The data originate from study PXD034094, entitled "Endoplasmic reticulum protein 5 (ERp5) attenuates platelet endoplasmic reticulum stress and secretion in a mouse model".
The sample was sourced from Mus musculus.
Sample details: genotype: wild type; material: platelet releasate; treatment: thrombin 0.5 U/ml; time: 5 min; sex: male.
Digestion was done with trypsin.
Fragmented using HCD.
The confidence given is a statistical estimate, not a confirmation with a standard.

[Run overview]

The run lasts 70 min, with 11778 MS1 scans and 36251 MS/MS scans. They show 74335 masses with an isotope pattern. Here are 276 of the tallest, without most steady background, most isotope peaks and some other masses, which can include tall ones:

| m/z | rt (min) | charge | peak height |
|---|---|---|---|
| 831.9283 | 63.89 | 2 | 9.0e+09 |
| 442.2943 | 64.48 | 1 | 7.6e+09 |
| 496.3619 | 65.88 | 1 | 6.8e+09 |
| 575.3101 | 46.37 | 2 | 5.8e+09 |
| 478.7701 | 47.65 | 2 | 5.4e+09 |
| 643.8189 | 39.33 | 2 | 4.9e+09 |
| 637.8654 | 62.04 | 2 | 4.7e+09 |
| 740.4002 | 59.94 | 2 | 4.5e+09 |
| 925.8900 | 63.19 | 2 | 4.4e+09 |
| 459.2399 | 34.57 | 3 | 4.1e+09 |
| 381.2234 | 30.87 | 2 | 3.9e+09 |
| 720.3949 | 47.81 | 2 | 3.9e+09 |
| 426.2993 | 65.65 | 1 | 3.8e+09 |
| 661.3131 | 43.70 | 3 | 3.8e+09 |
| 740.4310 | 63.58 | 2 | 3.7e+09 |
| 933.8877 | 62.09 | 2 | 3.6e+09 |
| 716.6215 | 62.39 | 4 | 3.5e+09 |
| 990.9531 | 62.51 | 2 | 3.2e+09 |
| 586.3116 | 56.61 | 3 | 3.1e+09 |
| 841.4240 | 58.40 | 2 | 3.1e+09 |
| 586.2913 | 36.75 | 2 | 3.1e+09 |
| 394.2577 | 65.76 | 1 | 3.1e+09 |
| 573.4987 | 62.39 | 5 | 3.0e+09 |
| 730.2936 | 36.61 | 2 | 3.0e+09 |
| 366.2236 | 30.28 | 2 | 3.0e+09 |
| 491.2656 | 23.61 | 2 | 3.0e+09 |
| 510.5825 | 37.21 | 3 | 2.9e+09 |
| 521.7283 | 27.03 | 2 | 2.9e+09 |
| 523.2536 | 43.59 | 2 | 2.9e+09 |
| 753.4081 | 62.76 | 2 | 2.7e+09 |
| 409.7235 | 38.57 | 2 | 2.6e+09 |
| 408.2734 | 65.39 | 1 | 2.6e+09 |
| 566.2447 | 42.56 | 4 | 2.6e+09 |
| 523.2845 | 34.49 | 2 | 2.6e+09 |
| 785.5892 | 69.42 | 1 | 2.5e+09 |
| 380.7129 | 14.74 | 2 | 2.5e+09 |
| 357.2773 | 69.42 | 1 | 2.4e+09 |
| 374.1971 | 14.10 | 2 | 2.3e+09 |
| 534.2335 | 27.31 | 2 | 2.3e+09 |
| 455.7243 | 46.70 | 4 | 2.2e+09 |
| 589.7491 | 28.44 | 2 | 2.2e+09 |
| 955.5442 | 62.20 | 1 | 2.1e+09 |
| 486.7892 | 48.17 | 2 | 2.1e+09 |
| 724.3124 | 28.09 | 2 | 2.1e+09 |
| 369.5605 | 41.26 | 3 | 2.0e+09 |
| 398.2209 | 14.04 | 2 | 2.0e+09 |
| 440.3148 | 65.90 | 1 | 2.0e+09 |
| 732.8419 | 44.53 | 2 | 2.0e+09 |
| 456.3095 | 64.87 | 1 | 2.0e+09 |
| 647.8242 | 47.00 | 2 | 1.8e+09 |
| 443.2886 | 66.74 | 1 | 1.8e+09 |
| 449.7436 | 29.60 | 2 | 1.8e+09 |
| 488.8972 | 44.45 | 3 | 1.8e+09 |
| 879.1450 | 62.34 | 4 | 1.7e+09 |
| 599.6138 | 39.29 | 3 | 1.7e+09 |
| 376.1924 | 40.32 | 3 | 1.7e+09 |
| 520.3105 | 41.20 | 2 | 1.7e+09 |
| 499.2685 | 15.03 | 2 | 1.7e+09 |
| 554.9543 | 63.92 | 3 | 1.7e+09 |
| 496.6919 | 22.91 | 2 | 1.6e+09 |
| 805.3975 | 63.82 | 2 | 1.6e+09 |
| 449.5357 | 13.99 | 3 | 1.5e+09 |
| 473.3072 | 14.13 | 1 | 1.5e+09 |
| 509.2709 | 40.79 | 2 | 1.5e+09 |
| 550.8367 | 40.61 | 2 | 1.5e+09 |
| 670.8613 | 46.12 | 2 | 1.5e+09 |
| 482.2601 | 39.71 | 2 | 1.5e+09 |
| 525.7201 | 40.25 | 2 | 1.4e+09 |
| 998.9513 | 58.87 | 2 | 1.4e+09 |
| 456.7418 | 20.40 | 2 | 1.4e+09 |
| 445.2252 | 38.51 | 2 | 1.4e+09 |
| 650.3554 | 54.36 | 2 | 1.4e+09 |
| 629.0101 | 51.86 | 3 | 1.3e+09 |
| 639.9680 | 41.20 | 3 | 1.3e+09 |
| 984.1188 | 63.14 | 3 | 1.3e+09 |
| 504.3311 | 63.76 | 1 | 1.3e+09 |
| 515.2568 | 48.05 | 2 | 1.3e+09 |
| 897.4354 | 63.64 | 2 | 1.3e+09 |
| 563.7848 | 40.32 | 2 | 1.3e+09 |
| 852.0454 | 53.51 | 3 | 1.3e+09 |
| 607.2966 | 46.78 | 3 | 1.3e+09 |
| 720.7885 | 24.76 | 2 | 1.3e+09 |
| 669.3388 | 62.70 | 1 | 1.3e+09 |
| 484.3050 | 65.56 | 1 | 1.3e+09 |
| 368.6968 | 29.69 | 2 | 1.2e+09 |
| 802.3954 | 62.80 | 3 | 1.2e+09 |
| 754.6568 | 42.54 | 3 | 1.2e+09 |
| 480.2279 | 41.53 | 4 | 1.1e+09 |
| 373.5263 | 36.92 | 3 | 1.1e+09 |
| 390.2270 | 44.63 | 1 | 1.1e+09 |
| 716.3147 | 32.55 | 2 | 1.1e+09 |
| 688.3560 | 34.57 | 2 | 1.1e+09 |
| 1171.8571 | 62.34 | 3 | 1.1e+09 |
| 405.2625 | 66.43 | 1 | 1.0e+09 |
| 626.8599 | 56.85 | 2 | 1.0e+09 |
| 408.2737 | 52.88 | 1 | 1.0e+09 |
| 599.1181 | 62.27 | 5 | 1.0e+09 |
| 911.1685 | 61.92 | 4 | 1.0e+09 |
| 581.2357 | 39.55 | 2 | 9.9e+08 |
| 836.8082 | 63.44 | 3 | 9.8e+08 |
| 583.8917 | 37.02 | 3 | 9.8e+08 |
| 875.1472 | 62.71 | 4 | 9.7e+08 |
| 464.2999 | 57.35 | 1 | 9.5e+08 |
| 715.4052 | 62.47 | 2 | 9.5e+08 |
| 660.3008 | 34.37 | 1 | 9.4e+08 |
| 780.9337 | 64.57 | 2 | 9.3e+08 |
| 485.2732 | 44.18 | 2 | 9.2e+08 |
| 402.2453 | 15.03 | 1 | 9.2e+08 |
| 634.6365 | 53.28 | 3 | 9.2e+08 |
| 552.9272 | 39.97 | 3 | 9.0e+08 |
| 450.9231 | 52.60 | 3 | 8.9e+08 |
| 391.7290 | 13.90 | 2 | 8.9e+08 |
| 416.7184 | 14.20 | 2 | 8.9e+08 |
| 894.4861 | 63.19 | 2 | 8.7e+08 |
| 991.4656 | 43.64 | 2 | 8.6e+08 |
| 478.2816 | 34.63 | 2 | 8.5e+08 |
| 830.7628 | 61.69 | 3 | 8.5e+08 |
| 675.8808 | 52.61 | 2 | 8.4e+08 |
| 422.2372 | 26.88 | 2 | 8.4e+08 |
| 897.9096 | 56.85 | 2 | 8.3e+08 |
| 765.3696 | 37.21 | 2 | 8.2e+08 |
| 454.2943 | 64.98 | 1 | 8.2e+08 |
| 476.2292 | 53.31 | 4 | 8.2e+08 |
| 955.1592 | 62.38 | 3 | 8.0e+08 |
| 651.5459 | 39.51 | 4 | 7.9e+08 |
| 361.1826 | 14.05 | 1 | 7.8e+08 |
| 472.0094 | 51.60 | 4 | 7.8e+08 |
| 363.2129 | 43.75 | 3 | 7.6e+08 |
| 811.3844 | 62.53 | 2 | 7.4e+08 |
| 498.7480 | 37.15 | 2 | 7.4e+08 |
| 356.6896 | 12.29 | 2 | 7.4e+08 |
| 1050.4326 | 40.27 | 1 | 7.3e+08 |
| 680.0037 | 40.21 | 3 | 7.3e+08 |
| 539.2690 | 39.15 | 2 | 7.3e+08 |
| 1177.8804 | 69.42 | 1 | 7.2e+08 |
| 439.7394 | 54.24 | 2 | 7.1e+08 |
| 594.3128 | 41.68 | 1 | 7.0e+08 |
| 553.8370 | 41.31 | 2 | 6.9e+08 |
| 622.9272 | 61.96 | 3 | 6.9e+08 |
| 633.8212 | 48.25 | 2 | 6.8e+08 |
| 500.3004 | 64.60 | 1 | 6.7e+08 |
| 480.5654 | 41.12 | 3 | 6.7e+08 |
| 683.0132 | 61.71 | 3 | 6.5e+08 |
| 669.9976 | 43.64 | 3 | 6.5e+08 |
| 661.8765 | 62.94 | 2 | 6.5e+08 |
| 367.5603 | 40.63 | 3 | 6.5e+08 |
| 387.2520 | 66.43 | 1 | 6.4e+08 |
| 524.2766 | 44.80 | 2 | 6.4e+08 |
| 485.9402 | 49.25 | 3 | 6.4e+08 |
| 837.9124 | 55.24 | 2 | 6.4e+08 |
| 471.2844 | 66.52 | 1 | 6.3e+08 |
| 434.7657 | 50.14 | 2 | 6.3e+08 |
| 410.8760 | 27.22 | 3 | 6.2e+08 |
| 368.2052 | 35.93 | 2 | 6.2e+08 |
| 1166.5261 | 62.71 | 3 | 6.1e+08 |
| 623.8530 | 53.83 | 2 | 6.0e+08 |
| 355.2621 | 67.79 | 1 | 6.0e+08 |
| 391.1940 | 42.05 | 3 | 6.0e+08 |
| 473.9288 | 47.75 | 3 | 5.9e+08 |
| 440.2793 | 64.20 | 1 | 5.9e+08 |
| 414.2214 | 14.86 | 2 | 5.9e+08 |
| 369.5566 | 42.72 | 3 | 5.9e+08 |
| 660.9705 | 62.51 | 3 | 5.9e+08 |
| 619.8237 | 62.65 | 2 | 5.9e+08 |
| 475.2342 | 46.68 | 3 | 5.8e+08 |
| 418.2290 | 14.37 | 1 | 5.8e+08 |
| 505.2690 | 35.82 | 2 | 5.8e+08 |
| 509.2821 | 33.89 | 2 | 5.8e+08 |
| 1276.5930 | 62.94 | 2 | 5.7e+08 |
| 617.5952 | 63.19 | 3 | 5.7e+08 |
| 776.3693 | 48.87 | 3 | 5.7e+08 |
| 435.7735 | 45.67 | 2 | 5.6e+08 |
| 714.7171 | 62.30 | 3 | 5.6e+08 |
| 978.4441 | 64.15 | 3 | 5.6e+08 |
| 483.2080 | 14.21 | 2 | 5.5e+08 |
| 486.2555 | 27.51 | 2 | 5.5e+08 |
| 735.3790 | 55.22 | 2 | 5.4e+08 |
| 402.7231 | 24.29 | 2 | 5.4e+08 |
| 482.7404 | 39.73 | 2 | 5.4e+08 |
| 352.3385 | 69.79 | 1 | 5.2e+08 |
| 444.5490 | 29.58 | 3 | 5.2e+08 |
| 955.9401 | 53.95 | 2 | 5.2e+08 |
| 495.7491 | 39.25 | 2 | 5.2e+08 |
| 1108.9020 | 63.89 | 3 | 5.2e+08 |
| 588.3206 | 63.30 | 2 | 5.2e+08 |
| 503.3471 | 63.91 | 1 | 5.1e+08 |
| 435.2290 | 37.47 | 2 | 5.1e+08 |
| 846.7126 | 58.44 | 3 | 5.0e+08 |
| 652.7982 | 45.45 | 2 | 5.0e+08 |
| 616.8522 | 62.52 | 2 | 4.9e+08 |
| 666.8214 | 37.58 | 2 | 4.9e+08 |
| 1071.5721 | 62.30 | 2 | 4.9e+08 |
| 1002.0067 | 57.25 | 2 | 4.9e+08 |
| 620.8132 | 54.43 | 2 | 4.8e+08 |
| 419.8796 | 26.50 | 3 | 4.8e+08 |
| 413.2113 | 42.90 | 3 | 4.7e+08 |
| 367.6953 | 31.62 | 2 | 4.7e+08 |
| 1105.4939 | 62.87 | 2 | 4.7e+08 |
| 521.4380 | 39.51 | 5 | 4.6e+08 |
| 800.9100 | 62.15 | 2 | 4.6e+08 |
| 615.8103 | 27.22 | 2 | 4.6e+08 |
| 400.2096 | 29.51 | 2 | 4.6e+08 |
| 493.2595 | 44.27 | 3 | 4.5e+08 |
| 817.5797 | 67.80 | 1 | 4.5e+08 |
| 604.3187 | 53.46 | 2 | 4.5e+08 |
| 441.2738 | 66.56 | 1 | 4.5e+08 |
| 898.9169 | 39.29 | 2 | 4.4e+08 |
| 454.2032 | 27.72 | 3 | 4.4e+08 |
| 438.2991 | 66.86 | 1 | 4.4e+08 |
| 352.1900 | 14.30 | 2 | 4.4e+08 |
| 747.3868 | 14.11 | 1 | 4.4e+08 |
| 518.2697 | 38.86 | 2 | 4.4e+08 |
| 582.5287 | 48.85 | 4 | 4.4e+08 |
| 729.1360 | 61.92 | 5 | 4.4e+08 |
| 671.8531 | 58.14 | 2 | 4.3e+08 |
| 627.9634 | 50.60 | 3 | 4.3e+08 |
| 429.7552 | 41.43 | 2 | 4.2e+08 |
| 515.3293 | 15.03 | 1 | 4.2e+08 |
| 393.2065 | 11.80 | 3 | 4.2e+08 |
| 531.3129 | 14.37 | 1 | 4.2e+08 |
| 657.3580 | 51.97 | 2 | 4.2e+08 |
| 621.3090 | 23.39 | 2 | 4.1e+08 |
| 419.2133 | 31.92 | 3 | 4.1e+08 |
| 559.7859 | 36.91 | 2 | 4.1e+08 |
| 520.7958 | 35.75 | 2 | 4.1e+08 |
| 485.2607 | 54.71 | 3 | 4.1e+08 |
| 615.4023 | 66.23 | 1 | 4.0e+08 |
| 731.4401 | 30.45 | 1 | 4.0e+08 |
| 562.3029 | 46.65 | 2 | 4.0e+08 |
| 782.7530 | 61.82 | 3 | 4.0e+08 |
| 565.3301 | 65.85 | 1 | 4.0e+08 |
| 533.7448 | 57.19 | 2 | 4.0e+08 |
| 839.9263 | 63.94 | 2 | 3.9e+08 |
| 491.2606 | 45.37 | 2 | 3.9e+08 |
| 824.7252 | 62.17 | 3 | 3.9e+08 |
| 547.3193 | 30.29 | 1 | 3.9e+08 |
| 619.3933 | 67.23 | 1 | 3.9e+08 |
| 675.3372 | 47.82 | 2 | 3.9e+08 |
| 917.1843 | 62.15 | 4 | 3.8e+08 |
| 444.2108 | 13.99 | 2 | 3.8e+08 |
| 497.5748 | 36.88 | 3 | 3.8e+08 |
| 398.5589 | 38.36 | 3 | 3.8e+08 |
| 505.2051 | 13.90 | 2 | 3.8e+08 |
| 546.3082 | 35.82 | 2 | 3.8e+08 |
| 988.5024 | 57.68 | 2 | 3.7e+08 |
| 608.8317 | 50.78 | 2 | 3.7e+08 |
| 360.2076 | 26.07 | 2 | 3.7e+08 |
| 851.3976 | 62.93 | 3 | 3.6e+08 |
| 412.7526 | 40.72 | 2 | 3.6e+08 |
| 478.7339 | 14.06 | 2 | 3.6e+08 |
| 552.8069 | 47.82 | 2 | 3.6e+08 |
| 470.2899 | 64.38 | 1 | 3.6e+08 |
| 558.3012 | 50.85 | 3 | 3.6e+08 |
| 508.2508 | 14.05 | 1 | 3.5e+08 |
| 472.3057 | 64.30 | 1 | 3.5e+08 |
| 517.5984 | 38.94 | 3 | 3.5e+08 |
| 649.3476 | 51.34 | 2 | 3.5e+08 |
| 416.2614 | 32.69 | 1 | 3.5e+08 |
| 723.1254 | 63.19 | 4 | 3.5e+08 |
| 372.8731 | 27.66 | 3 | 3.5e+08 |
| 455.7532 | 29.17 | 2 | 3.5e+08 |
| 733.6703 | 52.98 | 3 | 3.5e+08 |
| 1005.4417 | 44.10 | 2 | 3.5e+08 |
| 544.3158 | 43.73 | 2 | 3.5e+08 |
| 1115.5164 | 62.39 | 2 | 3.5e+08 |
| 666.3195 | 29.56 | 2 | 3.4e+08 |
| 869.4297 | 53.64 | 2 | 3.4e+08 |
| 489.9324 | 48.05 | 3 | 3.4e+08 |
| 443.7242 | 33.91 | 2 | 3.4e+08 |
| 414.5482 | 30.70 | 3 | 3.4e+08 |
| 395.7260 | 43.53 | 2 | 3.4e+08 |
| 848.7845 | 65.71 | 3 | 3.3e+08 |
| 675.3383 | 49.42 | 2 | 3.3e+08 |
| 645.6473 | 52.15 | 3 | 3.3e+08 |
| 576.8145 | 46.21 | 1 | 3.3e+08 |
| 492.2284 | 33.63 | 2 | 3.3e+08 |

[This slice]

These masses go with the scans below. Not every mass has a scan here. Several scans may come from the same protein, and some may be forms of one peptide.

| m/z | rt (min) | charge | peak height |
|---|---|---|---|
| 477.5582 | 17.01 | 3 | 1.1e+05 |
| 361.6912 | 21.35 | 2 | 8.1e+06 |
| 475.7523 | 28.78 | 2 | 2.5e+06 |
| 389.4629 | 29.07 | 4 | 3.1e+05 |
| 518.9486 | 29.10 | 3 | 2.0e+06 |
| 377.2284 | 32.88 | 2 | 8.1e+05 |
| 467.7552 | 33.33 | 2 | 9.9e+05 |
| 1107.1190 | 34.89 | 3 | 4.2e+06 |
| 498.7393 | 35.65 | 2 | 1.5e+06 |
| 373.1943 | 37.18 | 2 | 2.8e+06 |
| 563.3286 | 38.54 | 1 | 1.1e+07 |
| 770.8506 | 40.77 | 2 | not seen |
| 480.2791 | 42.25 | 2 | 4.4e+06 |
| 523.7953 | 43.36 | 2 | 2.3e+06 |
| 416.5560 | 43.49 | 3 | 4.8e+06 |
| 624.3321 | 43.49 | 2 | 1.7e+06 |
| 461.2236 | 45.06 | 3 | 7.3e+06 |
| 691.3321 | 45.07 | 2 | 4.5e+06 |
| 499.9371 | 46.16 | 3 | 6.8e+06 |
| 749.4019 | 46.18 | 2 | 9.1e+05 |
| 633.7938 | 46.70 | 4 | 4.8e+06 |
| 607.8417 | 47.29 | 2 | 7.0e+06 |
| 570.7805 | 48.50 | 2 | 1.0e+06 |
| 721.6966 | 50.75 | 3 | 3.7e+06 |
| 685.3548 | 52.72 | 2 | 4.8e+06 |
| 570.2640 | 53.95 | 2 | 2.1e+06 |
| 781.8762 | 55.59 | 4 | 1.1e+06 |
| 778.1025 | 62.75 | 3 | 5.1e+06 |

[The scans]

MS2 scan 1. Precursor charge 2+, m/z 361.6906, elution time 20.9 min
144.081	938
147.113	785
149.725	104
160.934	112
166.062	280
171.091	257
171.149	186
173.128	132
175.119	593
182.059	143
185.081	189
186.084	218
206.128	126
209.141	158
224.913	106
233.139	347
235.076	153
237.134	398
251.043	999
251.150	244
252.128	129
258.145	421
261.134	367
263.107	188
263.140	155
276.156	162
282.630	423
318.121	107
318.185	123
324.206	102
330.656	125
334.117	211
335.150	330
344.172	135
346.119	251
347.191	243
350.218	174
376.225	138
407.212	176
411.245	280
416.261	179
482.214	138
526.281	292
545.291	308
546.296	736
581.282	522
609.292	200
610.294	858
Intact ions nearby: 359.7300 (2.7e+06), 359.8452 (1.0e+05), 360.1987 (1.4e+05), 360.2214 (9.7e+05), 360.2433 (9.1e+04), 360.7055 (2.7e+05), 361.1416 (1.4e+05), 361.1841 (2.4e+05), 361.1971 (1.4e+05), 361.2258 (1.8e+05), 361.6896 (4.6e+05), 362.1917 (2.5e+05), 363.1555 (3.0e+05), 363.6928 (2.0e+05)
Possible peptides: none found

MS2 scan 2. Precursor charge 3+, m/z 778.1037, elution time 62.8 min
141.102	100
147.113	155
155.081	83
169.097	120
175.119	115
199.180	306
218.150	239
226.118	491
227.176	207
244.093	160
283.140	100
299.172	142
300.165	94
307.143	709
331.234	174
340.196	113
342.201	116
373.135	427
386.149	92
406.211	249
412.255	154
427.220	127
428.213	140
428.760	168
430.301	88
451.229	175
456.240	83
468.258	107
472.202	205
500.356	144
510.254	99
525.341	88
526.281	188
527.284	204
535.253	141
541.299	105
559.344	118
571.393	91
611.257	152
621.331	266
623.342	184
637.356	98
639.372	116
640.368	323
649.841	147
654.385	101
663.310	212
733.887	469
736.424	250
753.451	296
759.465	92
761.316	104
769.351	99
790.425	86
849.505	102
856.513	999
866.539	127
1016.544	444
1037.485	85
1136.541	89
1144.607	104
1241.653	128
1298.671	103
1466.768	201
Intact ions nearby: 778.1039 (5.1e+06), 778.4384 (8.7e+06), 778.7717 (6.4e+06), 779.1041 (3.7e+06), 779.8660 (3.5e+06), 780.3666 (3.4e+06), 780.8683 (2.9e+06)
Possible peptides:
1. LIANLEVIPAGPQC(cam)PTVEVIAK (confidence 0.99)
Identified fragments: 141.102 internal PA-CO, 147.113 y1, 155.081 internal GP, 169.097 internal PA, 199.180 a2, 218.150 y2, 226.118 internal PQ, 227.176 b2, 283.140 internal GPQ, 299.172 internal IAN, 331.234 y3, 342.201 internal LEV, 386.149 internal PQC(cam), 412.255 b4, 427.220 internal PTVE, 428.213 internal ANLE, 428.760 y8++, 430.301 y4, 451.229 internal PAGPQ, 525.341 b5, 559.344 y5, 611.257 internal PAGPQC(cam), 621.331 y11++, 637.356 b6-NH3, 639.372 internal PTVEVI, 649.841 y12++, 654.385 b6, 733.887 y14++, 736.424 b7-NH3, 753.451 b7, 759.465 y7, 790.425 y15++, 849.505 b8-NH3, 856.513 y8, 866.539 b8, 1016.544 y9, 1144.607 y10, 1241.653 y11, 1298.671 y12, 1466.768 y14

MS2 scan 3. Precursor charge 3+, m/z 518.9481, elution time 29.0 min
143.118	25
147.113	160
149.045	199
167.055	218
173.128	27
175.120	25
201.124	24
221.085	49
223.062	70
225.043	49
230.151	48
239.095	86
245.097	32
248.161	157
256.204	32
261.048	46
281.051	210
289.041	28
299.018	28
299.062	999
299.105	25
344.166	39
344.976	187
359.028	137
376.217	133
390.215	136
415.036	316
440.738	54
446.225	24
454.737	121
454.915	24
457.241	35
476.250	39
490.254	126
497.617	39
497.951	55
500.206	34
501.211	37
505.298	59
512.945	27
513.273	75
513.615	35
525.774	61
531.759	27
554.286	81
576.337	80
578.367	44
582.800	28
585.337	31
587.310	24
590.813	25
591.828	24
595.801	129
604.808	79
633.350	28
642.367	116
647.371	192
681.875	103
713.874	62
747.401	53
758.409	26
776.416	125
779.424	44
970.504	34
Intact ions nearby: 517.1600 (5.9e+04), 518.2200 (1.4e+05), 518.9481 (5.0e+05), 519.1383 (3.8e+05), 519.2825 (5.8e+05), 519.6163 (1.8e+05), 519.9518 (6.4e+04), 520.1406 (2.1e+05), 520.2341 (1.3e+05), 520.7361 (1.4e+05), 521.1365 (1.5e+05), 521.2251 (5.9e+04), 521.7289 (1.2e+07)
Possible peptides:
1. KPM(ox)VLGHEAAGTVTK (confidence 0.99)
Identified fragments: 147.113 y1, 230.151 y2-H2O, 248.161 y2, 344.166 internal PM(ox)V, 390.215 b7++, 446.225 b8-NH3++, 454.737 b8++, 457.241 y9++, 476.250 y14+++, 490.254 b9++, 497.617 prec-CH4SO+++, 497.951 prec-CH4SO+++ 13C, 505.298 y5, 512.945 prec-H2O+++, 513.273 prec-NH3+++, 525.774 b10++, 554.286 b11++, 576.337 y6, 578.367 b6-CH4SO, 585.337 b5, 591.828 y12++, 595.801 b12-H2O++, 604.808 b12++, 642.367 b6, 647.371 y7, 681.875 y14-CH4SO++, 713.874 y14++, 758.409 y8-H2O, 776.416 y8, 779.424 b7, 970.504 y10

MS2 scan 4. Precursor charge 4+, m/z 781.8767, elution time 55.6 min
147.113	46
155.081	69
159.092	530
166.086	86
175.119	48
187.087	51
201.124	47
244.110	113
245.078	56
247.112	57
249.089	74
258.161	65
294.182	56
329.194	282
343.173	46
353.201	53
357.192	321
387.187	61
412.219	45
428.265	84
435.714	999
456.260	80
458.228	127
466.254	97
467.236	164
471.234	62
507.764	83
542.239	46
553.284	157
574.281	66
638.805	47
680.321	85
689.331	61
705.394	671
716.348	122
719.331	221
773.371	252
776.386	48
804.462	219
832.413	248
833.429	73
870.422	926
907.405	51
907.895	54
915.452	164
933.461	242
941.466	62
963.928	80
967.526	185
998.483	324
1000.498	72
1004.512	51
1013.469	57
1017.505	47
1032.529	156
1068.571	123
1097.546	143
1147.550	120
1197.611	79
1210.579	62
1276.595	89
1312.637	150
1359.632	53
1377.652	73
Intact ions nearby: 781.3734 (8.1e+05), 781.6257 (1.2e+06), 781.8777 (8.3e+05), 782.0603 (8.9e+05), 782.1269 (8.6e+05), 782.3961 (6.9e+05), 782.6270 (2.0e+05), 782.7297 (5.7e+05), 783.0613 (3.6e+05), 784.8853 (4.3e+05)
Possible peptides:
1. LGWVM(ox)TSADLNQDGHGDLVVGAPGYSHPGR selected as M+2 (confidence 0.80)
2. LGWVMTSADLNQDGH(ox)GDLVVGAPGYSHPGR selected as M+2 (confidence 0.05)
Positional isomers that this scan does not fully resolve.
Identified fragments for the first candidate: 155.081 internal PG, 159.092 Imm-W, 175.119 y1, 244.110 internal GW, 247.112 internal VM(ox), 249.089 internal M(ox)T, 329.194 y3, 357.192 b3, 387.187 y7++, 428.265 a4, 435.714 y8++, 456.260 b4, 466.254 y4, 471.234 y9++, 542.239 internal PGYSH, 553.284 y5, 716.348 y6, 773.371 y7, 870.422 y8, 907.405 b17++, 941.466 y9, 963.928 b18++, 998.483 y10, 1013.469 b19++, 1097.546 y11, 1276.595 b25-H2O++

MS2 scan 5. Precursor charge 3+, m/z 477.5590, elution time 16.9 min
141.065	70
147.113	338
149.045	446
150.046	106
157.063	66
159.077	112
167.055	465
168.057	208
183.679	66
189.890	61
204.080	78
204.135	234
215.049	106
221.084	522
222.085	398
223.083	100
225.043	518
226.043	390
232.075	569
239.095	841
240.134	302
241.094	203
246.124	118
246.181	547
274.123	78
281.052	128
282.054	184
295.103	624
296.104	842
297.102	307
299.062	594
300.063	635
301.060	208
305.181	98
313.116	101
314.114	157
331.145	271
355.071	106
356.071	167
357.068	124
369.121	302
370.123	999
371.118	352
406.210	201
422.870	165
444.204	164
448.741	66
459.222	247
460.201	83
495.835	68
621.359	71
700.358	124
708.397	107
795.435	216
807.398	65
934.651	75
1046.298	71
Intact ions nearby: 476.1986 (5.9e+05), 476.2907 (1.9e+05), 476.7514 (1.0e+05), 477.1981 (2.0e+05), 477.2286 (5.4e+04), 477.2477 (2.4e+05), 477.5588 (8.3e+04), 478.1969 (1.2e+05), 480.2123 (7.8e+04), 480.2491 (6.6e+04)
Possible peptides: not identified

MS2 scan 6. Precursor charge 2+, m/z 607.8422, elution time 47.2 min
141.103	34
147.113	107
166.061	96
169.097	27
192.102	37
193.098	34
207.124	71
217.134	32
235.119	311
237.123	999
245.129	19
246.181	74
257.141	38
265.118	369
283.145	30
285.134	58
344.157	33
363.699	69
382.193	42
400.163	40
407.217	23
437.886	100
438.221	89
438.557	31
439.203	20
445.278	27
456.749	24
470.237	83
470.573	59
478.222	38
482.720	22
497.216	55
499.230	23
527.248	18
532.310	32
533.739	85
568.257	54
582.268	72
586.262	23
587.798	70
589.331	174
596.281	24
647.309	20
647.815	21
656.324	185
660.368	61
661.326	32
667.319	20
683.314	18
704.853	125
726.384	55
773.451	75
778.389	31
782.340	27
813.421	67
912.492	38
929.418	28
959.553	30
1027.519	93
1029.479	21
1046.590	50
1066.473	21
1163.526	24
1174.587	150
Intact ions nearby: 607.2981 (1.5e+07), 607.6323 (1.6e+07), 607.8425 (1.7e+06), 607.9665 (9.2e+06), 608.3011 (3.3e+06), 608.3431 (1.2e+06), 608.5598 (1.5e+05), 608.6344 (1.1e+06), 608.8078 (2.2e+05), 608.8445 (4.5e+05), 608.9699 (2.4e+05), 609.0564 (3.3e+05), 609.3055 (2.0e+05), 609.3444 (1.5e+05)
Possible peptides:
1. APSSVIAATELR (confidence 0.55)
2. anything else (confidence 0.45)
Identified fragments: 141.103 a2, 169.097 b2, 589.331 y5, 660.368 y6, 773.451 y7, 959.553 y9, 1046.590 y10

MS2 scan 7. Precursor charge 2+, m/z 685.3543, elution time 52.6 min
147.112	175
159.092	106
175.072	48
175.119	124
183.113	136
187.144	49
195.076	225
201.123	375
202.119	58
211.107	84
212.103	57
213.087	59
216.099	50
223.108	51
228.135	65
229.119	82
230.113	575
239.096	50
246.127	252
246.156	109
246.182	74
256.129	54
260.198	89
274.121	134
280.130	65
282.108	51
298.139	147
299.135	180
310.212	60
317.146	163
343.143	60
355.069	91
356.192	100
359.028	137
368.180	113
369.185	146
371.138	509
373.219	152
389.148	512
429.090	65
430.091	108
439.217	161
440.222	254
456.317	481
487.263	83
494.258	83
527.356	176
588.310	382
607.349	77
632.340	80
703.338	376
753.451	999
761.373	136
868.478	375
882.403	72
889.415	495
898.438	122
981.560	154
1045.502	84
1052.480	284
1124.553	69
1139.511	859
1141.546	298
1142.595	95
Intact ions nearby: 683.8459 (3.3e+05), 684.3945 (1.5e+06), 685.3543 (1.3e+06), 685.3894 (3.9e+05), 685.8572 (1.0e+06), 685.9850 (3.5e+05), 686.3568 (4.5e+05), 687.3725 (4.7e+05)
Possible peptides:
1. EVC(cam)LDPEAPVIK (confidence 0.99)
Identified fragments: 147.112 y1, 201.123 a2, 211.107 b2-H2O, 229.119 b2, 260.198 y2, 280.130 internal PEA-H2O, 298.139 internal PEA, 310.212 internal PVI, 371.138 b3-H2O, 389.148 b3, 456.317 y4, 494.258 internal PEAPV, 527.356 y5, 607.349 internal PEAPVI, 753.451 y7, 868.478 y8, 981.560 y9

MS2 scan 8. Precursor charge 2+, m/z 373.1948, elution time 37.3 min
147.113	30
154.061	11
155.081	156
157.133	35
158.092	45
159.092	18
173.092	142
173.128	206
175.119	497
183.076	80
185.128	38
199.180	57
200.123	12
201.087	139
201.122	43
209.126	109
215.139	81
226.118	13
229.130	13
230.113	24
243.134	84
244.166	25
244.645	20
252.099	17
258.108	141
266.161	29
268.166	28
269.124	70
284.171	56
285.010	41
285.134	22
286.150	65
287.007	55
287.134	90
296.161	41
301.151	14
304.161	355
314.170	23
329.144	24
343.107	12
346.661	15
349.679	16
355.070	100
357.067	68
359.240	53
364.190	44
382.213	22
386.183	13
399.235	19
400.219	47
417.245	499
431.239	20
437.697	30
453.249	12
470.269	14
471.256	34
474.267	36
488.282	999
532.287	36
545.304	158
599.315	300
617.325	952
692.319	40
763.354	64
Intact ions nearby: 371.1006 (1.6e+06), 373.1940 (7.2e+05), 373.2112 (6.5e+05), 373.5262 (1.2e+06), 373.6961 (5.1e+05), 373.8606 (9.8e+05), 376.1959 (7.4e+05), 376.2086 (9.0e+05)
Possible peptides:
1. EAGALER (confidence 0.45)
2. EAGAIER (confidence 0.45)
These differ only by I and L, which have the same mass.
Identified fragments for the first candidate: 157.133 internal AL-CO, 158.092 y1-NH3, 173.092 a2, 175.119 y1, 183.076 b2-H2O, 185.128 internal AL, 201.087 b2, 215.139 internal LE-CO, 230.113 a3, 243.134 internal LE, 244.645 y4++, 258.108 b3, 286.150 y2-H2O, 287.134 y2-NH3, 296.161 internal ALE-H2O, 301.151 a4, 304.161 y2, 314.170 internal ALE, 329.144 b4, 364.190 prec-H2O++, 399.235 y3-H2O, 400.219 y3-NH3, 417.245 y3, 470.269 y4-H2O, 471.256 y4-NH3, 488.282 y4, 545.304 y5, 599.315 y6-NH3
Probably co-isolated: LLEAC(cam)TFHK (3+, m/z 373.53): 147.113 y1, 284.171 y2, 431.239 y3, 532.287 y4, 692.319 y5, 763.354 y6

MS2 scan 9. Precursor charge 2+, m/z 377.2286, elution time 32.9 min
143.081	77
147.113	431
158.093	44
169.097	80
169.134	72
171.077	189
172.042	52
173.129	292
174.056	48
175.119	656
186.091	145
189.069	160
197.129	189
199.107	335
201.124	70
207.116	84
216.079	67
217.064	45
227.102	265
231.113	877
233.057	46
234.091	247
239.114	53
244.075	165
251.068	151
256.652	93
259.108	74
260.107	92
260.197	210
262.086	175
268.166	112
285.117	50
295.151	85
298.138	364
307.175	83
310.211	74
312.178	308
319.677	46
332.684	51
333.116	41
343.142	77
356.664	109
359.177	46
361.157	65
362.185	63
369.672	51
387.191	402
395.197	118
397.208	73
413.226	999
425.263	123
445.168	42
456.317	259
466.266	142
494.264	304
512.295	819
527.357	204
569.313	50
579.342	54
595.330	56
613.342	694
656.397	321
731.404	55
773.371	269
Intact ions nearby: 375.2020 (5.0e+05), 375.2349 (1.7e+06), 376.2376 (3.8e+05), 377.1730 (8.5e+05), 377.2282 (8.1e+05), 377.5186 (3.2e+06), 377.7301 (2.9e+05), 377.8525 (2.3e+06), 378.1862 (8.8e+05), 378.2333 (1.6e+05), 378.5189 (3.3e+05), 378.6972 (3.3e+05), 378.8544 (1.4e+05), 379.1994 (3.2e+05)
Against scan 7, the neutral mass is about 616.25 Da lighter. Shared peaks include scan 7's y1, y2, y4 and y5.
Possible peptides:
1. PEAPVIK (confidence 0.98)
Identified fragments: 147.113 y1, 199.107 a2, 227.102 b2, 260.197 y2, 268.166 internal APV, 298.138 b3, 310.211 internal PVI, 395.197 b4, 397.208 internal EAPV, 456.317 y4, 466.266 a5, 494.264 b5, 527.357 y5, 656.397 y6

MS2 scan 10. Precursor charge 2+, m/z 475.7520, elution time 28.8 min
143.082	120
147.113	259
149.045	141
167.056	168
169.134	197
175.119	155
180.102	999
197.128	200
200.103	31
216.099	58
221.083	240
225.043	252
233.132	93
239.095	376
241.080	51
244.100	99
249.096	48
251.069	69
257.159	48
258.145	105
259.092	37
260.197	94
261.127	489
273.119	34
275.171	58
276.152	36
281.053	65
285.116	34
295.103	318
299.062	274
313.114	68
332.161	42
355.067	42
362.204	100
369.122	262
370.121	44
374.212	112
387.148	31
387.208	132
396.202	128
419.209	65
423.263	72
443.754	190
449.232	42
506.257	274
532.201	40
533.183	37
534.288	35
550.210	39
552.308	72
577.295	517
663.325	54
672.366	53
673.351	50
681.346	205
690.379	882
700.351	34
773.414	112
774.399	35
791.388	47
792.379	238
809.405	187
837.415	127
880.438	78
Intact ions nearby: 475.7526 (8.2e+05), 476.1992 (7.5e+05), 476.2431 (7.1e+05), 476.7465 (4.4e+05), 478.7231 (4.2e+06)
Possible peptides:
1. LM(ox)LAGSSQK (confidence 0.99)
Identified fragments: 147.113 y1, 197.128 b2-CH4SO, 216.099 internal AGS, 233.132 a2, 257.159 y2-H2O, 258.145 y2-NH3, 261.127 b2, 275.171 y2, 362.204 y3, 374.212 b3, 419.209 y8++, 443.754 prec-CH4SO++, 449.232 y4, 506.257 y5, 577.295 y6, 672.366 y7-H2O, 673.351 y7-NH3, 690.379 y7, 773.414 y8-CH4SO, 837.415 y8
Probably co-isolated: AAQEEYIK (2+, m/z 476.24): 143.082 b2, 260.197 y2, 423.263 y3, 681.346 y5, 809.405 y6, 880.438 y7

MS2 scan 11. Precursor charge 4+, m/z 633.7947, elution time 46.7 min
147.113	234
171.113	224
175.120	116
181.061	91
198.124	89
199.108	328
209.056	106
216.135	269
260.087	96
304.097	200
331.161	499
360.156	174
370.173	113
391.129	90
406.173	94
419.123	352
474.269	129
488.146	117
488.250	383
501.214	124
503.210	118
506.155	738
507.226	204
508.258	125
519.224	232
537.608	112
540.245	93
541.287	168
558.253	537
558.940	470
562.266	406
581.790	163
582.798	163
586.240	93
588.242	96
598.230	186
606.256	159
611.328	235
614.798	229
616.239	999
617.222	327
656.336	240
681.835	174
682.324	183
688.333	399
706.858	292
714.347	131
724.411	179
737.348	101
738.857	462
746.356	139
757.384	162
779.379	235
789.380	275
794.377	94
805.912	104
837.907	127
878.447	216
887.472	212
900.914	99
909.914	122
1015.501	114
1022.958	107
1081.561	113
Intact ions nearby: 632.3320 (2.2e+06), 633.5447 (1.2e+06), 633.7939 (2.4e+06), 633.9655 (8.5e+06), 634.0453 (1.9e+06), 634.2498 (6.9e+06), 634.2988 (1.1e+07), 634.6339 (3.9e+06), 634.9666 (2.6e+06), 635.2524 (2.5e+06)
Possible peptides: no reliable match

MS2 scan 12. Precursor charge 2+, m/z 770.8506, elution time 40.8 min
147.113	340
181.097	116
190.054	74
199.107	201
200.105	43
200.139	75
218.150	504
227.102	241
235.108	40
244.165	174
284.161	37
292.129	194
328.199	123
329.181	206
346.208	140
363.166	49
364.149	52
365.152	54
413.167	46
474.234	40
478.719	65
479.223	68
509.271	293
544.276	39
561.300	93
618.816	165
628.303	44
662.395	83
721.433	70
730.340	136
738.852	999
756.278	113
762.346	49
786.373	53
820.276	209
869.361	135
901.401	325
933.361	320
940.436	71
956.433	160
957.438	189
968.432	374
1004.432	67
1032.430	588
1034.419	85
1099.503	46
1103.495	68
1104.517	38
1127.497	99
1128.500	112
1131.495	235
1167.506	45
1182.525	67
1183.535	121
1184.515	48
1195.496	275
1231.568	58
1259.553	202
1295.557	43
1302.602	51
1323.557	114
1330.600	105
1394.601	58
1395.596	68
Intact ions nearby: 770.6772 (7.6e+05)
Possible peptides:
1. (ac)-M(ox)DDREDLVYQAK (confidence 0.99)
Identified fragments: 147.113 y1, 190.054 b1, 200.139 y2-H2O, 218.150 y2, 328.199 y3-H2O, 329.181 y3-NH3, 346.208 y3, 363.166 internal YQA, 509.271 y4, 561.300 y9++, 618.816 y10++, 721.433 y6, 738.852 prec-CH4SO++, 756.278 b6-CH4SO, 762.346 prec-NH3++, 820.276 b6, 869.361 b7-CH4SO, 933.361 b7, 968.432 b8-CH4SO, 1004.432 a8, 1032.430 b8, 1131.495 b9-CH4SO, 1195.496 b9, 1259.553 b10-CH4SO, 1295.557 a10, 1323.557 b10, 1394.601 b11, 1395.596 b11 13C
Probably co-isolated: DRVAGESADPEPEPEADYYAK (3+, m/z 770.34): 544.276 y4, 628.303 b6, 730.340 y6, 786.373 b8, 901.401 b9, 956.433 y8, 1127.497 b11, 1182.525 y10

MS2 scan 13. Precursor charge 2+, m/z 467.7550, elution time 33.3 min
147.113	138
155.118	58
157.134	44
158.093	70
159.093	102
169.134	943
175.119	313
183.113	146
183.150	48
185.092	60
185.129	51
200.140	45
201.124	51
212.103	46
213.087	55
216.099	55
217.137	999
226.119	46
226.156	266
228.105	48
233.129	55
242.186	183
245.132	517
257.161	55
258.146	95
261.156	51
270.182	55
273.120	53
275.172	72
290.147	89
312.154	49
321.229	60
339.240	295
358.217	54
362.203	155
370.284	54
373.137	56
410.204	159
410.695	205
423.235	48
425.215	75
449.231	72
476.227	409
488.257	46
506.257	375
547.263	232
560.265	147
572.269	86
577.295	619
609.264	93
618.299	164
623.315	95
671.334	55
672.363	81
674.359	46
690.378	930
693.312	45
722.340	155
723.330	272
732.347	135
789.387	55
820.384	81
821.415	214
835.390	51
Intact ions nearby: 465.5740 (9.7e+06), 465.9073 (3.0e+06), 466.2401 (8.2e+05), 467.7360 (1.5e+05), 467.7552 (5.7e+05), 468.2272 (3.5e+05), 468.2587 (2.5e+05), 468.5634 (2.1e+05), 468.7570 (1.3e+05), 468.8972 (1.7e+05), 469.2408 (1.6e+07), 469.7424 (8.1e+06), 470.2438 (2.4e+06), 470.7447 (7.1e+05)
Relative to scan 10, the neutral mass is about 15.99 Da lighter. Shared peaks include scan 10's y1, y2, y3, y4, y5, y6 and y7. Shifted by that mass: that scan's b2 to 245.132, b3 to 358.217, y8 to 821.415.
Possible peptides:
1. LMLAGSSQK (confidence 0.99)
Identified fragments: 147.113 y1, 157.134 internal LA-CO, 185.129 internal LA, 216.099 internal SQ, 217.137 a2, 245.132 b2, 257.161 y2-H2O, 258.146 y2-NH3, 275.172 y2, 358.217 b3, 362.203 y3, 449.231 y4, 506.257 y5, 560.265 y6-NH3, 577.295 y6, 672.363 y7-H2O, 690.378 y7, 821.415 y8
Probably co-isolated: AKQDEVNAAWDR (3+, m/z 468.23): 175.119 y1, 200.140 b2, 290.147 y2, 476.227 y3, 547.263 y4, 572.269 b5, 618.299 y5, 671.334 b6, 732.347 y6

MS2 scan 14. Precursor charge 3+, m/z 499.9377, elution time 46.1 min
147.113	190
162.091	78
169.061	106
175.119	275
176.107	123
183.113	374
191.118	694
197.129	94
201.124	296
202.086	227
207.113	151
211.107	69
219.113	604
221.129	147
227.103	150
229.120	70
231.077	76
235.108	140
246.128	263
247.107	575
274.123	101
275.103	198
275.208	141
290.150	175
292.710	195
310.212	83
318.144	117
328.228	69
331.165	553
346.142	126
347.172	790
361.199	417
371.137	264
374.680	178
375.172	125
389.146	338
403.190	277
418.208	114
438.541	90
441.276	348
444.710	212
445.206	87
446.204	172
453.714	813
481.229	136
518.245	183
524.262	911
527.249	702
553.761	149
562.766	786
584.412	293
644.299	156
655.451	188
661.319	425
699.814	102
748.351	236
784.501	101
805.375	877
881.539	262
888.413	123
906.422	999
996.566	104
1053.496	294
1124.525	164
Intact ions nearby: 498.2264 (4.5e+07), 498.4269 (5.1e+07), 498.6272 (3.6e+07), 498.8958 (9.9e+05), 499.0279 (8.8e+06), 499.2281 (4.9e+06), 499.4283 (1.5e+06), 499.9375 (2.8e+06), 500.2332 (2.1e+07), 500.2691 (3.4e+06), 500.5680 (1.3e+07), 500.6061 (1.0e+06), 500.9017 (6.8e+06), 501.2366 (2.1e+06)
Against scan 7, the neutral mass is about 128.10 Da heavier. Recurring here: scan 7's b2, b3 and y1. Moved by the same mass: that scan's y4 to 584.412 (y5 here), y5 to 655.451 (y6 here), y7 to 881.539 (y8 here), y8 to 996.566 (y9 here).
Possible peptides:
1. EVC(cam)LDPEAPVIKK (confidence 0.99)
Identified fragments: 147.113 y1, 201.124 a2, 211.107 b2-H2O, 229.120 b2, 275.208 y2, 292.710 y5++, 328.228 y6++, 371.137 b3-H2O, 389.146 b3, 441.276 y8++, 584.412 y5, 655.451 y6, 784.501 y7, 881.539 y8, 996.566 y9

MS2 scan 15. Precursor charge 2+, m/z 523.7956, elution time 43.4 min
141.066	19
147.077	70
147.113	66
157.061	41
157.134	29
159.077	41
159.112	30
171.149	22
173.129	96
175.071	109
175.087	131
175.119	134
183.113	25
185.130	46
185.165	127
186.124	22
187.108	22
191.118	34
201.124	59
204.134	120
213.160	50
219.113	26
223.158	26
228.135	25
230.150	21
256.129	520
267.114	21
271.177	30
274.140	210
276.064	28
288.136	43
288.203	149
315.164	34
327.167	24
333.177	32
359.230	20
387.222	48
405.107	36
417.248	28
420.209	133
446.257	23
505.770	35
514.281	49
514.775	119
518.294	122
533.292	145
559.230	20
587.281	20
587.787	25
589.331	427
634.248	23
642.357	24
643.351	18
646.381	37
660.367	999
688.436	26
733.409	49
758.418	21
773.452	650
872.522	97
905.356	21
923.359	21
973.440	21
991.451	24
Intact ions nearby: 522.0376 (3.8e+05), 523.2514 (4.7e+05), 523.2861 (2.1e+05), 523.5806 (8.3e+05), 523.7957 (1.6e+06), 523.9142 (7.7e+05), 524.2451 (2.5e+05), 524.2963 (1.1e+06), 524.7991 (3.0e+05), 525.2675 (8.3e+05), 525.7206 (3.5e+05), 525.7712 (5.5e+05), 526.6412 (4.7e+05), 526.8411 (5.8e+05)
Possible peptides:
1. SSVIAATELR (confidence 0.99)
Identified fragments: 147.077 a2, 157.061 b2-H2O, 157.134 internal IA-CO, 159.112 internal SV-CO, 175.071 b2, 175.119 y1, 185.130 internal IA, 185.165 internal VI-CO, 187.108 internal SV, 213.160 internal VI, 256.129 b3-H2O, 271.177 y2-NH3, 274.140 b3, 288.203 y2, 359.230 a4, 387.222 b4, 417.248 y3, 518.294 y4, 589.331 y5, 642.357 y6-H2O, 660.367 y6, 773.452 y7, 872.522 y8

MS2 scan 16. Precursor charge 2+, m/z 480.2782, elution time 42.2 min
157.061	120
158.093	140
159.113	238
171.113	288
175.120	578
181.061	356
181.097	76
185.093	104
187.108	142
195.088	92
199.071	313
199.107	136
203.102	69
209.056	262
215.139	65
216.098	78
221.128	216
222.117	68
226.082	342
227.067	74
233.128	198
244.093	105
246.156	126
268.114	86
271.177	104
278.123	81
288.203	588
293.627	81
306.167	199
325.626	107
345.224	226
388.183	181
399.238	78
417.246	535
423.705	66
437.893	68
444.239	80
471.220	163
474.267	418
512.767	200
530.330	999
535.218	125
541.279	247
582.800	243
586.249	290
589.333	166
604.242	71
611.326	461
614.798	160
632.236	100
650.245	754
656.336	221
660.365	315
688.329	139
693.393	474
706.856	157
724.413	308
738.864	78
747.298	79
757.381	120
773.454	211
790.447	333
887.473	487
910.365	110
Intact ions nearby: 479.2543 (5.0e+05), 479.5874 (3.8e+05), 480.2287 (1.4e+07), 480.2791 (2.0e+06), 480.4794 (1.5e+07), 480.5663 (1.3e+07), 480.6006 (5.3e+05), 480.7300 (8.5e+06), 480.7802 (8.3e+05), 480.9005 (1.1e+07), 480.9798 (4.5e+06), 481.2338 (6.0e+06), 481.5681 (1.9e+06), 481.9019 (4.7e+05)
Compared with scan 15, this peptide measures about 87.03 Da lighter. Recurring here: scan 15's y1, y2, y3, y5, y6 and y7. Shifted by that mass: scan 15's b3 to 187.108 (b2 here).
Possible peptides:
1. SVIAATELR (confidence 0.99)
Identified fragments: 158.093 y1-NH3, 159.113 a2, 175.120 y1, 187.108 b2, 271.177 y2-NH3, 288.203 y2, 399.238 y3-H2O, 417.246 y3, 589.333 y5, 660.365 y6, 773.454 y7

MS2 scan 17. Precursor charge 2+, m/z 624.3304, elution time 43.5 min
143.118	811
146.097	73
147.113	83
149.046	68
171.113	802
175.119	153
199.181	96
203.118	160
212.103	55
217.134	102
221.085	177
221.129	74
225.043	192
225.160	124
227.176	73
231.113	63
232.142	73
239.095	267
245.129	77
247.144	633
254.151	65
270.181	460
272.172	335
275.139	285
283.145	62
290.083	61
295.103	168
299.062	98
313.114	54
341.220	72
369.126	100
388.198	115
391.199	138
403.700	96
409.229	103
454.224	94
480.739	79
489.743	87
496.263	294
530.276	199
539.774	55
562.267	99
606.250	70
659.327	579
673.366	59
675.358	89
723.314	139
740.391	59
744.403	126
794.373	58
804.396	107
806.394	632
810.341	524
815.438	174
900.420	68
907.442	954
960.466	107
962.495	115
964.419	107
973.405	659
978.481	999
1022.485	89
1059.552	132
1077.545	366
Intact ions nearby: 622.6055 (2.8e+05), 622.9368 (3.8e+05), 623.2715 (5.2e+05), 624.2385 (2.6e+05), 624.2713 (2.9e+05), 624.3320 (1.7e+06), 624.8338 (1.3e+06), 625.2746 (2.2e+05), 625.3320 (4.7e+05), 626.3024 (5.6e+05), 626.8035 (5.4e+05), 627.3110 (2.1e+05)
Possible peptides:
1. GIVATFYSHPR (confidence 0.99)
Identified fragments: 143.118 a2, 171.113 b2, 175.119 y1, 270.181 b3, 272.172 y2, 341.220 b4, 403.700 y6++, 409.229 y3, 454.224 y7++, 480.739 y8-H2O++, 489.743 y8++, 496.263 y4, 530.276 y9-H2O++, 659.327 y5, 806.394 y6, 907.442 y7, 960.466 y8-H2O, 978.481 y8, 1077.545 y9

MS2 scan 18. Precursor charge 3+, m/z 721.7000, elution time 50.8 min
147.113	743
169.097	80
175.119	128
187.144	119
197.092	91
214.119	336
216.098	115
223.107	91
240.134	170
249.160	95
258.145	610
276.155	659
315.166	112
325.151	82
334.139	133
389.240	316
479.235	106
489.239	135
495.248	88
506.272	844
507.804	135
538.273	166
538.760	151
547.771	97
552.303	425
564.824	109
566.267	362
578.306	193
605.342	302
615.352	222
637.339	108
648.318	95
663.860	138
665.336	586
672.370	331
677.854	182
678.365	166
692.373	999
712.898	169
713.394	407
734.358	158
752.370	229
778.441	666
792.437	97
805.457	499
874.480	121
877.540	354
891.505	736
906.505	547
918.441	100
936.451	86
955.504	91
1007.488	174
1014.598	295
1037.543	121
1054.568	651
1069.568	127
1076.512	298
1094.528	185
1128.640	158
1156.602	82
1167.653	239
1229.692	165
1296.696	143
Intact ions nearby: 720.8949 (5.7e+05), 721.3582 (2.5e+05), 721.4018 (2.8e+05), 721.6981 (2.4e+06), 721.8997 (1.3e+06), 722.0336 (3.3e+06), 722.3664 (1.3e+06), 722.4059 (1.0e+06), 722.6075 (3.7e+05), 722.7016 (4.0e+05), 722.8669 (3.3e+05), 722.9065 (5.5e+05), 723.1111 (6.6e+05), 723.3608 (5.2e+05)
Possible peptides:
1. NLNHVSSPSASYTLSVPYAR (confidence 0.99)
Identified fragments: 175.119 y1, 325.151 b3-NH3, 479.235 b4, 495.248 b10-H2O++, 506.272 y4, 538.760 b11-H2O++, 547.771 b11++, 578.306 b5, 605.342 y5, 637.339 a6, 648.318 b6-NH3, 665.336 b6, 692.373 y6, 734.358 b7-H2O, 752.370 b7, 805.457 y7, 906.505 y8, 918.441 b9-H2O, 936.451 b9, 1007.488 b10, 1069.568 y9, 1076.512 b11-H2O, 1094.528 b11, 1156.602 y10

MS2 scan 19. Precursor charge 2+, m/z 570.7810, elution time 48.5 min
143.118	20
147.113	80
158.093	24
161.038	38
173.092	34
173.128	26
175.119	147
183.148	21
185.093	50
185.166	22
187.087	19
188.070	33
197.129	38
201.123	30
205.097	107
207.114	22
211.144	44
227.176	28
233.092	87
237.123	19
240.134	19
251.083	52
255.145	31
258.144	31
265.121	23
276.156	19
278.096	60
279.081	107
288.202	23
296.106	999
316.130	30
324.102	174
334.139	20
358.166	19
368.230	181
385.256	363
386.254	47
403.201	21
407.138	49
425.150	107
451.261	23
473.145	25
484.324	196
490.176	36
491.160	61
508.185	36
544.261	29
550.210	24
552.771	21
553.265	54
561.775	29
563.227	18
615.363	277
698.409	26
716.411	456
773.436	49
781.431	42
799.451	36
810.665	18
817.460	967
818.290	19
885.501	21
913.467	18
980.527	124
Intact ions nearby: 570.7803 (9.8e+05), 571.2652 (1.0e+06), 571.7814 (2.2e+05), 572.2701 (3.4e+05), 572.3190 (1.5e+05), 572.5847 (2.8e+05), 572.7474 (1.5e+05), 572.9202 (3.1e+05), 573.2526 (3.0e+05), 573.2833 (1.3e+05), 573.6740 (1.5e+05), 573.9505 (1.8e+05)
Possible peptides:
1. C(cam)YTTMVPLR (confidence 0.99)
Identified fragments: 158.093 y1-NH3, 175.119 y1, 183.148 internal PL-CO, 197.129 internal VP, 211.144 internal PL, 237.123 internal YT-CO, 265.121 internal YT, 288.202 y2, 296.106 a2, 324.102 b2, 368.230 y3-NH3, 385.256 y3, 407.138 b3-H2O, 425.150 b3, 484.324 y4, 508.185 b4-H2O, 561.775 prec-H2O++, 615.363 y5, 698.409 y6-H2O, 716.411 y6, 799.451 y7-H2O, 817.460 y7, 980.527 y8

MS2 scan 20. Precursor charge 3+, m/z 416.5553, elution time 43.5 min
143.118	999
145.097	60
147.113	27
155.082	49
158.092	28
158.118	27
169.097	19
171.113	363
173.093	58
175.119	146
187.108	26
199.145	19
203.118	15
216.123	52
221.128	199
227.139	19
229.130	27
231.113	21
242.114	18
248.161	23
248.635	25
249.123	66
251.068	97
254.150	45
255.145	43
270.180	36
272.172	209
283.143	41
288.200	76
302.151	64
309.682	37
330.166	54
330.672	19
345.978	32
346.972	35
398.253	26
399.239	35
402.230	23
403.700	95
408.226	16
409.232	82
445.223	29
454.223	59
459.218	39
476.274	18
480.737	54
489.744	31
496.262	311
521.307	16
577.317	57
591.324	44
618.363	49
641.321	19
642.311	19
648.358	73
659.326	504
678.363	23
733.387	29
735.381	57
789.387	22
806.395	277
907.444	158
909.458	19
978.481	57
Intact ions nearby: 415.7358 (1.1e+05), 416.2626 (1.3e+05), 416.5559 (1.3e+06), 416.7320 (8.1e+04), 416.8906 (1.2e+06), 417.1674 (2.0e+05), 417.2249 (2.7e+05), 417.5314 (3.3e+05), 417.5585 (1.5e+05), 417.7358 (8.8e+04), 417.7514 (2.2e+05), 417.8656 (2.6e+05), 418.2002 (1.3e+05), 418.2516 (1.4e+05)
Same neutral mass as scan 17, at another charge and at about the same time. Recurring here: that scan's y4, y5, y6, y6++, y7, y7++, y8 and y8++.
Possible peptides:
1. GIVATFYSHPR (confidence 0.99)
Identified fragments: 143.118 a2, 145.097 internal AT-CO, 155.082 internal AT-H2O, 158.092 y1-NH3, 171.113 b2, 173.093 internal AT, 175.119 y1, 221.128 internal TF-CO, 231.113 internal TF-H2O, 248.635 y4++, 249.123 internal TF, 255.145 y2-NH3, 270.180 b3, 272.172 y2, 330.166 y5++, 403.700 y6++, 409.232 y3, 445.223 y7-H2O++, 454.223 y7++, 480.737 y8-H2O++, 489.744 y8++, 496.262 y4, 641.321 y5-H2O, 659.326 y5, 806.395 y6, 907.444 y7, 978.481 y8

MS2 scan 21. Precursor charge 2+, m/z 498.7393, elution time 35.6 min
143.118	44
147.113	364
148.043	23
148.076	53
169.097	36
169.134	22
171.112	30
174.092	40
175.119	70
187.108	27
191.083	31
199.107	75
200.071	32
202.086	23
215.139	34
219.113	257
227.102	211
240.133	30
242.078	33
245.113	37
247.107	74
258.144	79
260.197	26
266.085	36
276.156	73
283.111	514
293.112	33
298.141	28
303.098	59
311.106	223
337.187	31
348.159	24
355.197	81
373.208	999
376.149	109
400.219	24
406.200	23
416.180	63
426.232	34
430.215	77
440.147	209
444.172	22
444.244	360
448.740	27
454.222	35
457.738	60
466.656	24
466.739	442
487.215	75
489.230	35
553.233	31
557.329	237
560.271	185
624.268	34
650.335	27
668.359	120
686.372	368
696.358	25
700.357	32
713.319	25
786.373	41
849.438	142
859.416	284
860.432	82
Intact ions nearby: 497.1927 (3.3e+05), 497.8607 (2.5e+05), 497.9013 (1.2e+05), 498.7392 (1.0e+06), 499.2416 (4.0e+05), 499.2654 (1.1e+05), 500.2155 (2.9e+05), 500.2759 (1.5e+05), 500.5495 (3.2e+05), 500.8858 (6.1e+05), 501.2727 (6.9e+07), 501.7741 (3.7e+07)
Possible peptides:
1. M(ox)YELAPEK (confidence 0.99)
Identified fragments: 147.113 y1, 169.097 internal AP, 199.107 internal PE-CO, 227.102 internal PE, 247.107 b2-CH4SO, 258.144 y2-H2O, 276.156 y2, 283.111 a2, 293.112 internal YE, 298.141 internal APE, 311.106 b2, 355.197 y3-H2O, 373.208 y3, 376.149 b3-CH4SO, 406.200 internal YEL, 426.232 y4-H2O, 440.147 b3, 444.244 y4, 466.739 prec-CH4SO++, 489.230 b4-CH4SO, 553.233 b4, 557.329 y5, 560.271 b5-CH4SO, 624.268 b5, 668.359 y6-H2O, 686.372 y6, 849.438 y7

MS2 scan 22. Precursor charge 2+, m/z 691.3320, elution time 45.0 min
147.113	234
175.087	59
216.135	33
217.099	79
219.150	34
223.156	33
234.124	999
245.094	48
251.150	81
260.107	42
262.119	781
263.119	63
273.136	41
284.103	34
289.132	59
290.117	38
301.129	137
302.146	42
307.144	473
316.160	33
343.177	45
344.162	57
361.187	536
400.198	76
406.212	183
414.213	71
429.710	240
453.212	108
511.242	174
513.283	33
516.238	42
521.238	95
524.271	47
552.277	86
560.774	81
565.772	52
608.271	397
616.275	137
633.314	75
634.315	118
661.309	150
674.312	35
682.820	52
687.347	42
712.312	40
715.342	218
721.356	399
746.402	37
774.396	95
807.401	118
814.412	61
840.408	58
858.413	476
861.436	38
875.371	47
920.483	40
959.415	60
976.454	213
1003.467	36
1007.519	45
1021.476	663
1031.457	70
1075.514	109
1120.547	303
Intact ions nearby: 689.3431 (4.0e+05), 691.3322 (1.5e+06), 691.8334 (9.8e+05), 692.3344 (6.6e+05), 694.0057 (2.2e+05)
Possible peptides:
1. NFVYHLSDVC(cam)K (confidence 0.99)
Identified fragments: 147.113 y1, 223.156 internal HL-CO, 234.124 a2, 245.094 b2-NH3, 251.150 internal HL, 260.107 internal VC(cam), 262.119 b2, 273.136 internal YH-CO, 289.132 y2-H2O, 290.117 y2-NH3, 301.129 internal YH, 307.144 y2, 343.177 b3-H2O, 344.162 b3-NH3, 361.187 b3, 400.198 internal VYH, 406.212 y3, 414.213 internal YHL, 429.710 y7++, 453.212 internal HLSD, 511.242 y8++, 513.283 internal VYHL, 521.238 y4, 560.774 y9++, 608.271 y5, 633.314 a5, 634.315 y10++, 661.309 b5, 682.820 prec-NH3++, 721.356 y6, 746.402 a6, 774.396 b6, 840.408 y7-H2O, 858.413 y7, 976.454 b8, 1003.467 y8-H2O, 1021.476 y8, 1075.514 b9, 1120.547 y9

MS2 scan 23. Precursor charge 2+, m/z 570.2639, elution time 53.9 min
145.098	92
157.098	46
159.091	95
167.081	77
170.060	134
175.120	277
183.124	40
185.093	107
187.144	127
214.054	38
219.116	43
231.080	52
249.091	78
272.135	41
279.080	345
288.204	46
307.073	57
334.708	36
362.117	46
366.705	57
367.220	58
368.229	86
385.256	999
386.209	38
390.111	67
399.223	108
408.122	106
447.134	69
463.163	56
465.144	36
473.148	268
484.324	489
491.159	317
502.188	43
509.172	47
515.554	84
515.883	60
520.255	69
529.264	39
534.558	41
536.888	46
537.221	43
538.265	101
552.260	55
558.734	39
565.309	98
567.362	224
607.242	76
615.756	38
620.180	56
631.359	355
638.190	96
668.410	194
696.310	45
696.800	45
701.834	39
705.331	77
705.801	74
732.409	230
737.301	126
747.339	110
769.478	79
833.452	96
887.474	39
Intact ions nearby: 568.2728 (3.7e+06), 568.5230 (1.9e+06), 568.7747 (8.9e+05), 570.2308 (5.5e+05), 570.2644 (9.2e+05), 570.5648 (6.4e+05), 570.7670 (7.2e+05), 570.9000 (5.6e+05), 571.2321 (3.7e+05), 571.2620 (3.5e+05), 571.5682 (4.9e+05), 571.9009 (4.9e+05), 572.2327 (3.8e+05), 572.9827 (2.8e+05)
Compared with scan 19, this peptide measures about 1.03 Da lighter. The peaks in common include that scan's y1, y2, y3 and y4.
Possible peptides:
1. C(pyrocam)YTTM(ox)VPLR (confidence 0.75)
2. anything else (confidence 0.25)
Identified fragments: 175.120 y1, 231.080 internal TM(ox)-H2O, 249.091 internal TM(ox), 279.080 a2, 288.204 y2, 307.073 b2, 334.708 y6-CH4SO++, 366.705 y6++, 368.229 y3-NH3, 385.256 y3, 390.111 b3-H2O, 408.122 b3, 484.324 y4, 491.159 b4-H2O, 509.172 b4, 538.265 prec-CH4SO++, 567.362 y5-CH4SO, 631.359 y5, 638.190 b5-H2O, 668.410 y6-CH4SO, 732.409 y6, 833.452 y7

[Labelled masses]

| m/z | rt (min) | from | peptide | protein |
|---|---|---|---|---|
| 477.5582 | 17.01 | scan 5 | unlabelled | - |
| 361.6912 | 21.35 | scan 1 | unlabelled | - |
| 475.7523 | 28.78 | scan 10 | LM(ox)LAGSSQK | Gpld1 |
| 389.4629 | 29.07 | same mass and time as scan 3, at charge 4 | KPM(ox)VLGHEAAGTVTK | Sord |
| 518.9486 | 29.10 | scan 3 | KPM(ox)VLGHEAAGTVTK | Sord |
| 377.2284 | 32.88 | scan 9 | PEAPVIK | Cxcl5 |
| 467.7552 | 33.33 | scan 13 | LMLAGSSQK | Gpld1 |
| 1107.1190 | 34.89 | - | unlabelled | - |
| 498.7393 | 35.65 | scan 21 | M(ox)YELAPEK | Gpld1 |
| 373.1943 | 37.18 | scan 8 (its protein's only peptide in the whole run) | EAGALER (I or L uncertain) | Plxnb2 (or a close relative) (rests on one peptide) |
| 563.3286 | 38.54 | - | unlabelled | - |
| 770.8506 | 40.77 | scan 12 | (ac)-M(ox)DDREDLVYQAK | Ywhae |
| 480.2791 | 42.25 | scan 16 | SVIAATELR | Cxcl5 |
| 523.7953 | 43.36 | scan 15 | SSVIAATELR | Cxcl5 |
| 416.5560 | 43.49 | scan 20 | GIVATFYSHPR | Gpld1 |
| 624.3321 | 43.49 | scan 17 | GIVATFYSHPR | Gpld1 |
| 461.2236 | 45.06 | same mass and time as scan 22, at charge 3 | NFVYHLSDVC(cam)K | Jchain |
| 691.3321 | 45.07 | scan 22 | NFVYHLSDVC(cam)K | Jchain |
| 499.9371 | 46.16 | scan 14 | EVC(cam)LDPEAPVIKK | Cxcl5 |
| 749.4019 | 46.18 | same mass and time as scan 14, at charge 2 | EVC(cam)LDPEAPVIKK | Cxcl5 |
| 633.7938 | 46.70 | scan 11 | unlabelled | - |
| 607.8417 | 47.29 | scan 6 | APSSVIAATELR (uncertain) | Cxcl5, if the peptide is right |
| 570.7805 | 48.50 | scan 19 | C(cam)YTTMVPLR | Jchain |
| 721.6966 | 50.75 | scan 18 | NLNHVSSPSASYTLSVPYAR | Gpld1 |
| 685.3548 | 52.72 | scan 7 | EVC(cam)LDPEAPVIK | Cxcl5 |
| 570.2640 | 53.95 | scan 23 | C(pyrocam)YTTM(ox)VPLR (uncertain) | Jchain, if the peptide is right |
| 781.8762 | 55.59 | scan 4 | LGWVM(ox)TSADLNQDGHGDLVVGAPGYSHPGR selected as M+2 (site uncertain) | Gpld1 |
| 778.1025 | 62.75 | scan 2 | LIANLEVIPAGPQC(cam)PTVEVIAK | Cxcl5 |

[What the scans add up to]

- Scans 2, 7, 9, 14, 15 and 16: 6 peptides of C-X-C motif chemokine 5 (Cxcl5, P50228). These scans cover residues 43-52, 66-87 and 93-105 of its 132 residues. Scan 6 may belong here too.
- Scans 4, 10, 13, 17, 18, 20 and 21: 5 peptides of Phosphatidylinositol-glycan-specific phospholipase D (Gpld1, O70362). These scans cover residues 349-407, 540-550 and 690-697 of its 837 residues.
- Scans 19 and 22: 2 peptides of Immunoglobulin J chain (Jchain, P01592). These scans cover residues 81-91 and 131-139 of its 159 residues. Scan 23 may belong here too.